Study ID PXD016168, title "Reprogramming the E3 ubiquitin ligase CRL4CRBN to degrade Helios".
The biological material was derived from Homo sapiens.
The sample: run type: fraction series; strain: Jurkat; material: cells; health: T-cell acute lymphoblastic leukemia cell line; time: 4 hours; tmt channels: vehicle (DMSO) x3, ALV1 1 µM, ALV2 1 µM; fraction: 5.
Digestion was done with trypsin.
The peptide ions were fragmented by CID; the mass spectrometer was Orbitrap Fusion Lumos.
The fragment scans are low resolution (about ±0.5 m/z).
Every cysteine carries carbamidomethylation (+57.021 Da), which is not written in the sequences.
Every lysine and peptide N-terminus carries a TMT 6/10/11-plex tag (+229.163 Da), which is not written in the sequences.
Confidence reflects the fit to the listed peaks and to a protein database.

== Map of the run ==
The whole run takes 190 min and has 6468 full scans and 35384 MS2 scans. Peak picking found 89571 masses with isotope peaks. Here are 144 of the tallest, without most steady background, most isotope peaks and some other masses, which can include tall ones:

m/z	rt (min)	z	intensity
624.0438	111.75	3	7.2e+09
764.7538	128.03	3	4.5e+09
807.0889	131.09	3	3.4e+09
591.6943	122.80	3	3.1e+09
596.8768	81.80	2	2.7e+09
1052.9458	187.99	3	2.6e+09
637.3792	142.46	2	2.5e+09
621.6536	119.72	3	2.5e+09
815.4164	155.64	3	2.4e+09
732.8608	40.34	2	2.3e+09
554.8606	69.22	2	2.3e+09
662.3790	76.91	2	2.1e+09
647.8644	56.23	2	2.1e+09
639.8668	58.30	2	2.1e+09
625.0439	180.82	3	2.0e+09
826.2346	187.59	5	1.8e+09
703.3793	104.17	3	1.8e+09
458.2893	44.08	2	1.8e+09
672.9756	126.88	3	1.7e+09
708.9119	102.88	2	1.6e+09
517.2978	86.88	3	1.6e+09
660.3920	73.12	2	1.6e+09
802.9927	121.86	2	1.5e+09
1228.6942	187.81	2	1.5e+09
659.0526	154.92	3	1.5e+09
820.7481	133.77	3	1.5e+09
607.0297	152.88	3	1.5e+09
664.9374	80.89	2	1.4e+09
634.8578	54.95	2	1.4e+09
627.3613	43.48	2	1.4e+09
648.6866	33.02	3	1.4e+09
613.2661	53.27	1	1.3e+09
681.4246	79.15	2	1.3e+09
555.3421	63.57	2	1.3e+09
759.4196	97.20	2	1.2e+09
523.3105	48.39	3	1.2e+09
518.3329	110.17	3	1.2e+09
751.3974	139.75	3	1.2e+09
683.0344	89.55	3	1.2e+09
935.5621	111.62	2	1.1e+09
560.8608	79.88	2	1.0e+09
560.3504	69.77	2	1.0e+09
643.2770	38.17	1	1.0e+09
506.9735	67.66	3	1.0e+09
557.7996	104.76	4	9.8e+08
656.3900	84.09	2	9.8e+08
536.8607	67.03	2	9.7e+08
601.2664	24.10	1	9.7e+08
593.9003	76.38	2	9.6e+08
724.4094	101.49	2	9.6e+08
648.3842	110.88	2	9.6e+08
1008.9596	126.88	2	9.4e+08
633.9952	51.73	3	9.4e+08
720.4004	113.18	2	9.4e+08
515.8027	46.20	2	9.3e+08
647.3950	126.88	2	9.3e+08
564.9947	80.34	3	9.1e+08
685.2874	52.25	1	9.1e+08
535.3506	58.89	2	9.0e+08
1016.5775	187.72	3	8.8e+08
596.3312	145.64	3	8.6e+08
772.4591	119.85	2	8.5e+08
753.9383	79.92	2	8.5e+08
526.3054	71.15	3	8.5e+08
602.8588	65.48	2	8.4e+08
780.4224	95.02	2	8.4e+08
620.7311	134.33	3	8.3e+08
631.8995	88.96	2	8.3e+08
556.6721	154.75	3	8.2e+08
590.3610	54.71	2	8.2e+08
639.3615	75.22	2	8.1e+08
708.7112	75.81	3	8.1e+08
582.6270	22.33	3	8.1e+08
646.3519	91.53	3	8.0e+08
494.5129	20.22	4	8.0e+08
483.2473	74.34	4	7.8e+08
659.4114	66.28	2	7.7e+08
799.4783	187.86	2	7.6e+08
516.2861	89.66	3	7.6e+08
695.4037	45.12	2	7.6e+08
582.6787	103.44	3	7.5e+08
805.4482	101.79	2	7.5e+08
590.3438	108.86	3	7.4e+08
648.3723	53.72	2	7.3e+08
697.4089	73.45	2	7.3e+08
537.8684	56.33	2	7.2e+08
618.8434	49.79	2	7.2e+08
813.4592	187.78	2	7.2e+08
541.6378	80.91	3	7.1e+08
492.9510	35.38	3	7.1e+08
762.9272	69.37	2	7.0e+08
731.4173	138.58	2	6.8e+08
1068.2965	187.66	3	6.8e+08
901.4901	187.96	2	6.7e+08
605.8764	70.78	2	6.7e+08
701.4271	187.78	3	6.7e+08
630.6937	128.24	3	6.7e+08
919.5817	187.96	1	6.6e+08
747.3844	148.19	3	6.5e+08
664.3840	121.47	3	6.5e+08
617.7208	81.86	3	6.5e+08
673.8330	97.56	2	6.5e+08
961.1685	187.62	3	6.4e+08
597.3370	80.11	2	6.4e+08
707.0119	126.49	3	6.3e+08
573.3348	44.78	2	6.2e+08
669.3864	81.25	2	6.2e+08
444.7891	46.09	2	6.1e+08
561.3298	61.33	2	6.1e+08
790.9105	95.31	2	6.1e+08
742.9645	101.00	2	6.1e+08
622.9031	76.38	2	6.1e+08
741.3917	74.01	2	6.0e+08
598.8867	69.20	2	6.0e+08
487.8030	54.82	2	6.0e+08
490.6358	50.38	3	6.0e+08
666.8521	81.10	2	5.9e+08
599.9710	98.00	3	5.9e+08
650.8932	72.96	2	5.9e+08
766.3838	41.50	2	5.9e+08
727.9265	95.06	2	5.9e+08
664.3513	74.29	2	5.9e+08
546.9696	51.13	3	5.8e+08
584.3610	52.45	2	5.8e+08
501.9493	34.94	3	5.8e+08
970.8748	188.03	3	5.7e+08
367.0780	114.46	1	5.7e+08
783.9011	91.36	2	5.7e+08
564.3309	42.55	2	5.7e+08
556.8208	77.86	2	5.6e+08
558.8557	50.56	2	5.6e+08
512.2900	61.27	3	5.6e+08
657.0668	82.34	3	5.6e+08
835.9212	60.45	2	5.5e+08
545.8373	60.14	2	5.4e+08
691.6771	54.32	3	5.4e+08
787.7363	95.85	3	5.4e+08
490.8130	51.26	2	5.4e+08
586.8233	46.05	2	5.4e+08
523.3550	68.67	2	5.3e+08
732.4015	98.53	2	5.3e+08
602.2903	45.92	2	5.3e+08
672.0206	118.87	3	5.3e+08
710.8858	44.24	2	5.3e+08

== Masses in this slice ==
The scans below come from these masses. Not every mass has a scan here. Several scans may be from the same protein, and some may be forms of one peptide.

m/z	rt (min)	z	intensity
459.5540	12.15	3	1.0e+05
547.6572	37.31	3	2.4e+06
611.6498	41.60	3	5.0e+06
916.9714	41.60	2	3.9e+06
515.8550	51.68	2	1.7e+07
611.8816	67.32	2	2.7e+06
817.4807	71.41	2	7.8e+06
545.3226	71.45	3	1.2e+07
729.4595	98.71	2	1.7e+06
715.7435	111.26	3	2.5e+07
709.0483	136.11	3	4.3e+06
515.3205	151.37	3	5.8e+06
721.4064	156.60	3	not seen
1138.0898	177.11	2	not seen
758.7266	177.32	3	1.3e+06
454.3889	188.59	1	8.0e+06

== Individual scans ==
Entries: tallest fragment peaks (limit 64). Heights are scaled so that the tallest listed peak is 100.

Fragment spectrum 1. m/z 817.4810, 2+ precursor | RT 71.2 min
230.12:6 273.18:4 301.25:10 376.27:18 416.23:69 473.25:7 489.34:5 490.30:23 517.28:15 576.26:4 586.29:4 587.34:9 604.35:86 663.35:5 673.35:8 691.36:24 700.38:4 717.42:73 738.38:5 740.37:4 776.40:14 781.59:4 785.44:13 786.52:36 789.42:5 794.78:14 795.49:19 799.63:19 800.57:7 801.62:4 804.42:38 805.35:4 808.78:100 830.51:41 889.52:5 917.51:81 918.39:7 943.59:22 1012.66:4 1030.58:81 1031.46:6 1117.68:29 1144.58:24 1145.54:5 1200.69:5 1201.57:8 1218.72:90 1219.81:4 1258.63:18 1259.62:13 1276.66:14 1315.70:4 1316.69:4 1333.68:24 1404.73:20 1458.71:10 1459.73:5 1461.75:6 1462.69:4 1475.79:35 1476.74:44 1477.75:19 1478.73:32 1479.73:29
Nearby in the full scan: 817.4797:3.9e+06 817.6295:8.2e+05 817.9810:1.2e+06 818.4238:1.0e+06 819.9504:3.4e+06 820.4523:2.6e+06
What it could be:
1. ADTSSLIINNK - 99%
Marked peaks: {"376.27": "y1", "490.30": "y2", "717.42": "y4", "830.51": "y5", "943.59": "y6", "1117.68": "y8", "1218.72": "y9", "1333.68": "y10", "301.25": "b1", "416.23": "b2", "517.28": "b3", "691.36": "b5", "804.42": "b6", "917.51": "b7", "1144.58": "b9", "1258.63": "b10", "473.25": "y2-NH3", "587.34": "y3-NH3", "700.38": "y4-NH3", "1200.69": "y9-H2O", "1315.70": "y10-H2O", "673.35": "b5-H2O", "273.18": "a1", "489.34": "a3", "576.26": "a4", "663.35": "a5", "776.40": "a6", "889.52": "a7", "604.35": "y3 or b4", "1030.58": "y7 or b8", "808.78": "p-H2O²⁺", "805.35": "b6 13C", "918.39": "b7 13C", "1145.54": "b9 13C", "1219.81": "y9 13C", "1259.62": "b10 13C"}

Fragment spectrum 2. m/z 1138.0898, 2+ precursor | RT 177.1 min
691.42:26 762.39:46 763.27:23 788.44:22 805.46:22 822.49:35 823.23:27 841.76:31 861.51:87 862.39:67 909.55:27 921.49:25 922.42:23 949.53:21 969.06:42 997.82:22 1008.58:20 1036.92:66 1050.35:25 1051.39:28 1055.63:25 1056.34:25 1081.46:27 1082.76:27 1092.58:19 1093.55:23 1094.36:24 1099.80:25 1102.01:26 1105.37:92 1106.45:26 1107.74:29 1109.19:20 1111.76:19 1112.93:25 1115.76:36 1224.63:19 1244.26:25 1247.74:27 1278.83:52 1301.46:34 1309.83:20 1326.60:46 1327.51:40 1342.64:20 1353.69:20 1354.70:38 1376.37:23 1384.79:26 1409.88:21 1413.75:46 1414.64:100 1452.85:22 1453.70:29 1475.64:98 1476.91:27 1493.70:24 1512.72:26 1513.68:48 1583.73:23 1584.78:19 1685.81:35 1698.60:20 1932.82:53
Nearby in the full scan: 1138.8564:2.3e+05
What it could be:
1. ICSTAVSYLEVYNEQIR isolated at M+1 - 95%
Marked peaks: {"822.49": "y6", "921.49": "y7", "1326.60": "y10", "1413.75": "y11", "1512.72": "y12", "1583.73": "y13", "691.42": "b4", "762.39": "b5", "861.51": "b6", "1224.63": "b9", "1353.69": "b10", "1452.85": "b11", "805.46": "y6-NH3", "1093.55": "b8-H2O", "763.27": "b5 13C", "1327.51": "y10 13C", "1584.78": "y13 13C"}

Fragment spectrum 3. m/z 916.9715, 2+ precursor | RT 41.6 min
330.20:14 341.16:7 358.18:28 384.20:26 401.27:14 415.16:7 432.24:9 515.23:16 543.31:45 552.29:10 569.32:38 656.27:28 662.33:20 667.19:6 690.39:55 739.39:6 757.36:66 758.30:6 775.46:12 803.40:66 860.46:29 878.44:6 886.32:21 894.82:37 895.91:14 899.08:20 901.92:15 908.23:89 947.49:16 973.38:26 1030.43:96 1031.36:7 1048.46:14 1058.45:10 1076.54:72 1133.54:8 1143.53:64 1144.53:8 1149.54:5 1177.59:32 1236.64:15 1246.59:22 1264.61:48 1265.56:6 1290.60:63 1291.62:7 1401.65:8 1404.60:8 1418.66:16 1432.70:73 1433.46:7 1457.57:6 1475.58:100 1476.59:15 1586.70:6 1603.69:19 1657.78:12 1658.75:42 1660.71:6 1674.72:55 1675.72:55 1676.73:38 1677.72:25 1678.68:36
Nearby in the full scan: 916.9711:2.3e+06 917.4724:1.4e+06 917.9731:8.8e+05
What it could be:
1. QGQFLGSETSPAPER - 99%
Marked peaks: {"401.27": "y3", "569.32": "y5", "656.27": "y6", "757.36": "y7", "886.32": "y8", "973.38": "y9", "1030.43": "y10", "1143.53": "y11", "1290.60": "y12", "1418.66": "y13", "1475.58": "y14", "358.18": "b1", "415.16": "b2", "543.31": "b3", "690.39": "b4", "803.40": "b5", "860.46": "b6", "947.49": "b7", "1076.54": "b8", "1177.59": "b9", "1264.61": "b10", "1432.70": "b12", "1658.75": "b14", "384.20": "y3-NH3", "552.29": "y5-NH3", "739.39": "y7-H2O", "1401.65": "y13-NH3", "1457.57": "y14-H2O", "1058.45": "b8-H2O", "1246.59": "b10-H2O", "330.20": "a1", "515.23": "a3", "662.33": "a4", "775.46": "a5", "1149.54": "a9", "1236.64": "a10", "908.23": "p-H2O²⁺", "758.30": "y7 13C", "1031.36": "y10 13C", "1144.53": "y11 13C", "1265.56": "b10 13C", "1291.62": "y12 13C", "1476.59": "y14 13C"}

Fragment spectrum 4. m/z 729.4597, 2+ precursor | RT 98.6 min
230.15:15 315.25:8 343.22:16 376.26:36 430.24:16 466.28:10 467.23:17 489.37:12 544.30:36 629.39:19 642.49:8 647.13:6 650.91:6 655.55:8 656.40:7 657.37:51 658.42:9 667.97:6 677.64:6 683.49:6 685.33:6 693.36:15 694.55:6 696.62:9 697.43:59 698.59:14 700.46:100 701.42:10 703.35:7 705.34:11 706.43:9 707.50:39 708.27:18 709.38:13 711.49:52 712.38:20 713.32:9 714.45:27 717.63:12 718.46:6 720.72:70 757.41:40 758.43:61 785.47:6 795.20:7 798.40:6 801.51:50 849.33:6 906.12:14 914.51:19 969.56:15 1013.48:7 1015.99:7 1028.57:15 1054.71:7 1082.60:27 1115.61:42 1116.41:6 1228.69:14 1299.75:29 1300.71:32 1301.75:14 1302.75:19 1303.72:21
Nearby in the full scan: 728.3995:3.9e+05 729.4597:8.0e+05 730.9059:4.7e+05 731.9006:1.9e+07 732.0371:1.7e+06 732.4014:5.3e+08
What it could be:
1. LSNITPNIK - 99%
Marked peaks: {"376.26": "y1", "489.37": "y2", "700.46": "y4", "801.51": "y5", "914.51": "y6", "1028.57": "y7", "1115.61": "y8", "343.22": "b1", "430.24": "b2", "544.30": "b3", "657.37": "b4", "758.43": "b5", "969.56": "b7", "1082.60": "b8", "683.49": "y4-NH3", "315.25": "a1", "629.39": "a4", "1054.71": "a8", "720.72": "p-H2O²⁺", "658.42": "b4 13C", "701.42": "y4 13C", "1116.41": "y8 13C"}

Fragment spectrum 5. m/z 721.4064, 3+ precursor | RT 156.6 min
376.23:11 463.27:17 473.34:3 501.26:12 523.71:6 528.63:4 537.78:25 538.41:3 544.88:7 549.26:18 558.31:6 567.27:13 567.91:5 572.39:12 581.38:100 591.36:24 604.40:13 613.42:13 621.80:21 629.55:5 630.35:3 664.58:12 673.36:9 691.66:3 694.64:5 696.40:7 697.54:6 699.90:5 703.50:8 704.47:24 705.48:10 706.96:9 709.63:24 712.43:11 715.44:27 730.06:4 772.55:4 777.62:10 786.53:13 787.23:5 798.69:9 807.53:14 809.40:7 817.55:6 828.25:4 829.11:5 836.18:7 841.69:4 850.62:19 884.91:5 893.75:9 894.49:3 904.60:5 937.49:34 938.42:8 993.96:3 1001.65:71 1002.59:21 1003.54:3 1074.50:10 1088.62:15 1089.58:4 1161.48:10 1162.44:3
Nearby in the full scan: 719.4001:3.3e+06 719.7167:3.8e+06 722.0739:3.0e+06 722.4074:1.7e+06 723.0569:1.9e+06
What it could be:
1. FGDFLQHSPSILQSK - 99%
Marked peaks: {"376.23": "y1", "463.27": "y2", "591.36": "y3", "704.47": "y4", "817.55": "y5", "904.60": "y6", "1001.65": "y7", "501.26": "y7²⁺", "1088.62": "y8", "544.88": "y8²⁺", "613.42": "y9²⁺", "807.53": "y12²⁺", "549.26": "b3", "696.40": "b4", "809.40": "b5", "937.49": "b6", "1074.50": "b7", "537.78": "b7²⁺", "1161.48": "b8", "581.38": "b8²⁺", "673.36": "b10²⁺", "730.06": "b11²⁺", "786.53": "b12²⁺", "850.62": "b13²⁺", "604.40": "y9-H2O²⁺", "572.39": "b8-H2O²⁺", "777.62": "b12-H2O²⁺", "893.75": "y14²⁺ or b14²⁺", "715.44": "p-H2O³⁺", "705.48": "y4 13C", "938.42": "b6 13C", "1002.59": "y7 13C", "1089.58": "y8 13C", "1162.44": "b8 13C"}

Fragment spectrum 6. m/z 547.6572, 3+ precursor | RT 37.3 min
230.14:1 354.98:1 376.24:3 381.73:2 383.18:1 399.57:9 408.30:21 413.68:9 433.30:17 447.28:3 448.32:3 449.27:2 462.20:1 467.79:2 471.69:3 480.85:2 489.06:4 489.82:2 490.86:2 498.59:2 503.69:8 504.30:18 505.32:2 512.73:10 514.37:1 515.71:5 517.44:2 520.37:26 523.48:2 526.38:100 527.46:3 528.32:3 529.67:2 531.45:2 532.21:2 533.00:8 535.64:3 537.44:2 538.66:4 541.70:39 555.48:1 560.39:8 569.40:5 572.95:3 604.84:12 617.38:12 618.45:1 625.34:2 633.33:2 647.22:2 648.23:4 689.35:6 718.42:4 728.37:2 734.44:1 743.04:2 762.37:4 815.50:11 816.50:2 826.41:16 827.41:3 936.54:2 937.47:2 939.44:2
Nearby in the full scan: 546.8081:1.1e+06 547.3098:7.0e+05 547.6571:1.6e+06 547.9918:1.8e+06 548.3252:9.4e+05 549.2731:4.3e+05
What it could be:
1. IQAM(ox)HPTLAGK - 99%
Marked peaks: {"376.24": "y1", "433.30": "y2", "504.30": "y3", "617.38": "y4", "718.42": "y5", "815.50": "y6", "408.30": "y6²⁺", "689.35": "b4", "826.41": "b5", "413.68": "b5²⁺", "512.73": "b7²⁺", "569.40": "b8²⁺", "604.84": "b9²⁺", "467.79": "y7-H2O²⁺", "503.69": "b7-H2O²⁺", "541.70": "p-H2O³⁺", "505.32": "y3 13C", "618.45": "y4 13C", "816.50": "y6 13C", "827.41": "b5 13C"}

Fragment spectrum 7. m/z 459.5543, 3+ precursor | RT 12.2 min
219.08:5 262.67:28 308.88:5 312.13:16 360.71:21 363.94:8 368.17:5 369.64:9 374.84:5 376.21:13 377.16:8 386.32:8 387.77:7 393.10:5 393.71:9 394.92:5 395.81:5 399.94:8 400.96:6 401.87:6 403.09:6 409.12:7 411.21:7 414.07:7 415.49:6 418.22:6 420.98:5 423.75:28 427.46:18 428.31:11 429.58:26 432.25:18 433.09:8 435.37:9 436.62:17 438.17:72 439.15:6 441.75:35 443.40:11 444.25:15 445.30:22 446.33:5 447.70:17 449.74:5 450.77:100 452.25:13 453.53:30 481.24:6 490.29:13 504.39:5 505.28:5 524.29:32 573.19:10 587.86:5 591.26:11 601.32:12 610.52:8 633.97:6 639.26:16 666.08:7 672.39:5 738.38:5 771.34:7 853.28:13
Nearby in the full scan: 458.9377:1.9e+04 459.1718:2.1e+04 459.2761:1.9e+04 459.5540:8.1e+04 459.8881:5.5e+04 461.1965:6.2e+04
What it could be:
1. PYTM(ox)DPDHR - 99%
Marked peaks: {"312.13": "y2", "524.29": "y4", "262.67": "y4²⁺", "639.26": "y5", "393.71": "y6²⁺", "444.25": "y7²⁺", "490.29": "b2", "591.26": "b3", "738.38": "b4", "369.64": "b4²⁺", "853.28": "b5", "360.71": "b4-H2O²⁺", "453.53": "p-H2O³⁺"}

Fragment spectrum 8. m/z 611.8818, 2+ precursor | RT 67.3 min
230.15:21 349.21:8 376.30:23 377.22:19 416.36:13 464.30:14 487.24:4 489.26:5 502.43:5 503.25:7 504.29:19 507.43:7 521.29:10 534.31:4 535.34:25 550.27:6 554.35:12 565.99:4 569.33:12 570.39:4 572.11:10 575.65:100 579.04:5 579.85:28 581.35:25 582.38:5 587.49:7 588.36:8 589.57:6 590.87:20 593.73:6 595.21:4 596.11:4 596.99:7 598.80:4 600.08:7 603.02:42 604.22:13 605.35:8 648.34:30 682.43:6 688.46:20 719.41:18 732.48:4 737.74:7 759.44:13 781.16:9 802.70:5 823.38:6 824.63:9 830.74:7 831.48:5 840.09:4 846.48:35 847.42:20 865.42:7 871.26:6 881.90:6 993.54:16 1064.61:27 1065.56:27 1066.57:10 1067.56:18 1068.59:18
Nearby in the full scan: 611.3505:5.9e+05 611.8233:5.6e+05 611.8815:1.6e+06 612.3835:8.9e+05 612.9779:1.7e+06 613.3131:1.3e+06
What it could be:
1. FSAIAQK - 99%
Marked peaks: {"376.30": "y1", "504.29": "y2", "688.46": "y4", "759.44": "y5", "846.48": "y6", "377.22": "b1", "464.30": "b2", "535.34": "b3", "648.34": "b4", "719.41": "b5", "487.24": "y2-NH3", "349.21": "a1", "507.43": "a3", "603.02": "p-H2O²⁺"}

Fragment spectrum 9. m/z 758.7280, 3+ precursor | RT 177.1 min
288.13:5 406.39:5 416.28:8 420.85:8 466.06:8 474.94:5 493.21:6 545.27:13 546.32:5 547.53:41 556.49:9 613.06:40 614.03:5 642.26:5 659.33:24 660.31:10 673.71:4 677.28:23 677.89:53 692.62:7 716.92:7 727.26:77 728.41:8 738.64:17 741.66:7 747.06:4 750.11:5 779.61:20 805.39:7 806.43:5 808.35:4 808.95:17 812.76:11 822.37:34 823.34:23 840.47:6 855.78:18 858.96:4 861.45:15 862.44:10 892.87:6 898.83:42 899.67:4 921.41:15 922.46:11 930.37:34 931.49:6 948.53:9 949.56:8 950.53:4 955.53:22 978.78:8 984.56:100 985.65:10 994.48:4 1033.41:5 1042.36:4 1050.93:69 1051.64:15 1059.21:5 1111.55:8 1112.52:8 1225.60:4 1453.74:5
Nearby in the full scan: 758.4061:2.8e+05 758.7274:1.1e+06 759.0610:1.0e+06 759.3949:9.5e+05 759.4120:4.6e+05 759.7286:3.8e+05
What it could be:
1. ICSTAVSYLEVYNEQIR - 99%
Marked peaks: {"288.13": "y2", "416.28": "y3", "545.27": "y4", "659.33": "y5", "822.37": "y6", "921.41": "y7", "861.45": "b6", "948.53": "b7", "1111.55": "b8", "556.49": "b8²⁺", "613.06": "b9²⁺", "677.28": "b10²⁺", "727.26": "b11²⁺", "808.35": "b12²⁺", "1050.93": "b16²⁺", "642.26": "y5-NH3", "805.39": "y6-NH3", "547.53": "b8-H2O²⁺", "930.37": "b14²⁺ or b7-H2O", "546.32": "y4 13C", "660.31": "y5 13C", "823.34": "y6 13C", "862.44": "b6 13C", "922.46": "y7 13C"}

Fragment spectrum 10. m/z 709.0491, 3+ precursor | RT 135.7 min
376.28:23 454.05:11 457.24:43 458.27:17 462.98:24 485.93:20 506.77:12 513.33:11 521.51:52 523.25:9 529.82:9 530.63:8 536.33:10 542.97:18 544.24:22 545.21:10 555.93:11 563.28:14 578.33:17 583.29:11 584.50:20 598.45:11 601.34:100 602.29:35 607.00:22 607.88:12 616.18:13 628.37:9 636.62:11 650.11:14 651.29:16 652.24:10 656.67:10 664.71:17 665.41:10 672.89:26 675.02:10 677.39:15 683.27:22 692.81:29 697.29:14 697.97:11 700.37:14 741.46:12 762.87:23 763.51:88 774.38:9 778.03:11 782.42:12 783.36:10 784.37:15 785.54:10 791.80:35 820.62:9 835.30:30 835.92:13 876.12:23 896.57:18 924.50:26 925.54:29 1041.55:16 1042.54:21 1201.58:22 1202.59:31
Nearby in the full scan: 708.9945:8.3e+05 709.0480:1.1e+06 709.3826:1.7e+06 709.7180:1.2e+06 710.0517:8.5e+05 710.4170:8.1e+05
What it could be:
1. LALAGEGEACPLLGSPGAGR - 90%
Marked peaks: {"457.24": "y5", "544.24": "y6", "924.50": "y10", "462.98": "y10²⁺", "542.97": "y11²⁺", "578.33": "y12²⁺", "598.45": "b4", "784.37": "b6", "1041.55": "b9", "521.51": "b9²⁺", "1201.58": "b10", "650.11": "b11²⁺", "762.87": "b13²⁺", "791.80": "b14²⁺", "835.30": "b15²⁺", "583.29": "y7-H2O", "782.42": "b14-H2O²⁺", "601.34": "y7 or b10²⁺", "697.29": "y8-NH3 or b12-H2O²⁺", "458.27": "y5 13C", "545.21": "y6 13C"}

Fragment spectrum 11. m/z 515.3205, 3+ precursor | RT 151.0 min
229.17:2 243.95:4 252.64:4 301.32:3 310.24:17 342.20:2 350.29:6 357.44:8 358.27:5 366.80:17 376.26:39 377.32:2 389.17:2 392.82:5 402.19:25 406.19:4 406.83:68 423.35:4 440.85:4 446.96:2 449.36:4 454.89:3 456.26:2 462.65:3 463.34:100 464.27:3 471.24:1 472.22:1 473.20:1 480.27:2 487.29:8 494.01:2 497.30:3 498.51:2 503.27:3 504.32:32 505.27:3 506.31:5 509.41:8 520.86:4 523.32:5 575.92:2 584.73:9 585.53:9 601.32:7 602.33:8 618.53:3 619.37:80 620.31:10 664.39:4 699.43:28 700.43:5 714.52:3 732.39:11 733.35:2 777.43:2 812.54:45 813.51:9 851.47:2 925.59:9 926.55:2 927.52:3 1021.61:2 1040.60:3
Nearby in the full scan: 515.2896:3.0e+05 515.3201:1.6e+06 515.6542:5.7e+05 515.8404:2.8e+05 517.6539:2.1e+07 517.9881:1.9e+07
What it could be:
1. ELINIIDQK - 99%
Marked peaks: {"376.26": "y1", "504.32": "y2", "252.64": "y2²⁺", "619.37": "y3", "310.24": "y3²⁺", "732.39": "y4", "366.80": "y4²⁺", "423.35": "y5²⁺", "699.43": "b4", "350.29": "b4²⁺", "812.54": "b5", "406.83": "b5²⁺", "925.59": "b6", "463.34": "b6²⁺", "1040.60": "b7", "520.86": "b7²⁺", "487.29": "y2-NH3", "601.32": "y3-H2O", "602.33": "y3-NH3", "509.41": "p-H2O³⁺", "377.32": "y1 13C", "505.27": "y2 13C", "620.31": "y3 13C", "700.43": "b4 13C", "733.35": "y4 13C", "813.51": "b5 13C", "926.55": "b6 13C"}

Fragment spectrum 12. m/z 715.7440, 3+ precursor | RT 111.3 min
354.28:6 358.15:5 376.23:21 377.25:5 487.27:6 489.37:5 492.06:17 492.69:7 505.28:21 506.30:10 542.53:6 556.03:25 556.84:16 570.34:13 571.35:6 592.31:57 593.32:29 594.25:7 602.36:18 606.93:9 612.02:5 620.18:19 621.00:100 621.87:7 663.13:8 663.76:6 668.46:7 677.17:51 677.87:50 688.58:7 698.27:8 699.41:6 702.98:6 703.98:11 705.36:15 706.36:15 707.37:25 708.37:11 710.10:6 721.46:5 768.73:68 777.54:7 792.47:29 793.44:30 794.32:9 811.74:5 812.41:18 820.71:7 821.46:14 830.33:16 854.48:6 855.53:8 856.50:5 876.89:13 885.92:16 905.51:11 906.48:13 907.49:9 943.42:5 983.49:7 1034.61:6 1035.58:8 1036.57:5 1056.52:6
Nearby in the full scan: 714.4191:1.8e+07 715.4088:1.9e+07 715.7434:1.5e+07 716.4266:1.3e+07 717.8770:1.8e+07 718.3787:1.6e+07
What it could be:
1. QIVHFQQELSLSEK isolated at M+1 - 98%
Marked peaks: {"376.23": "y1", "505.28": "y2", "592.31": "y3", "705.36": "y4", "792.47": "y5", "905.51": "y6", "1034.61": "y7", "358.15": "b1", "570.34": "b3", "707.37": "b4", "354.28": "b4²⁺", "854.48": "b5", "556.03": "b7²⁺", "620.18": "b8²⁺", "677.17": "b9²⁺", "487.27": "y2-H2O", "377.25": "y1 13C", "571.35": "b3 13C", "593.32": "y3 13C", "708.37": "b4 13C"}

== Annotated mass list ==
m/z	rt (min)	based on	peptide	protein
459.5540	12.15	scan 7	PYTM(ox)DPDHR	AP3B1
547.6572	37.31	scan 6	IQAM(ox)HPTLAGK	PABPC1 (or a close relative)
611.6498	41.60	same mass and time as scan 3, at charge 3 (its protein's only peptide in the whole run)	QGQFLGSETSPAPER	ITPKB (rests on one peptide)
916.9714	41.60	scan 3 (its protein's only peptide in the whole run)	QGQFLGSETSPAPER	ITPKB (rests on one peptide)
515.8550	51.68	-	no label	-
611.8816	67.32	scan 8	FSAIAQK	KIF20B
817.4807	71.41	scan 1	ADTSSLIINNK	KIF20B
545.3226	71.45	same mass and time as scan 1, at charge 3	ADTSSLIINNK	KIF20B
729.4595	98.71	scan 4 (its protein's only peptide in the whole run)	LSNITPNIK	ZBED5 (rests on one peptide)
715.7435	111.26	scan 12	QIVHFQQELSLSEK isolated at M+1	KIF20B
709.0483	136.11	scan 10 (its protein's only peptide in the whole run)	LALAGEGEACPLLGSPGAGR	IL17RA (rests on one peptide)
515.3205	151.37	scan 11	ELINIIDQK	KIF20B
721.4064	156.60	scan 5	FGDFLQHSPSILQSK	KIF20B
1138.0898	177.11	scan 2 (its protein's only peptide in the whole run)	ICSTAVSYLEVYNEQIR isolated at M+1	KIF18A (rests on one peptide)
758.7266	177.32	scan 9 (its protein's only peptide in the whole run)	ICSTAVSYLEVYNEQIR	KIF18A (rests on one peptide)
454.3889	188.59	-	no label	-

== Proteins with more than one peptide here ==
- Scans 1, 5, 8, 11 and 12: 5 peptides of Kinesin-like protein KIF20B (KIF20B, Q96Q89). These scans cover residues 472-478, 768-776, 800-810, 911-924 and 1733-1747 of its 1820 residues.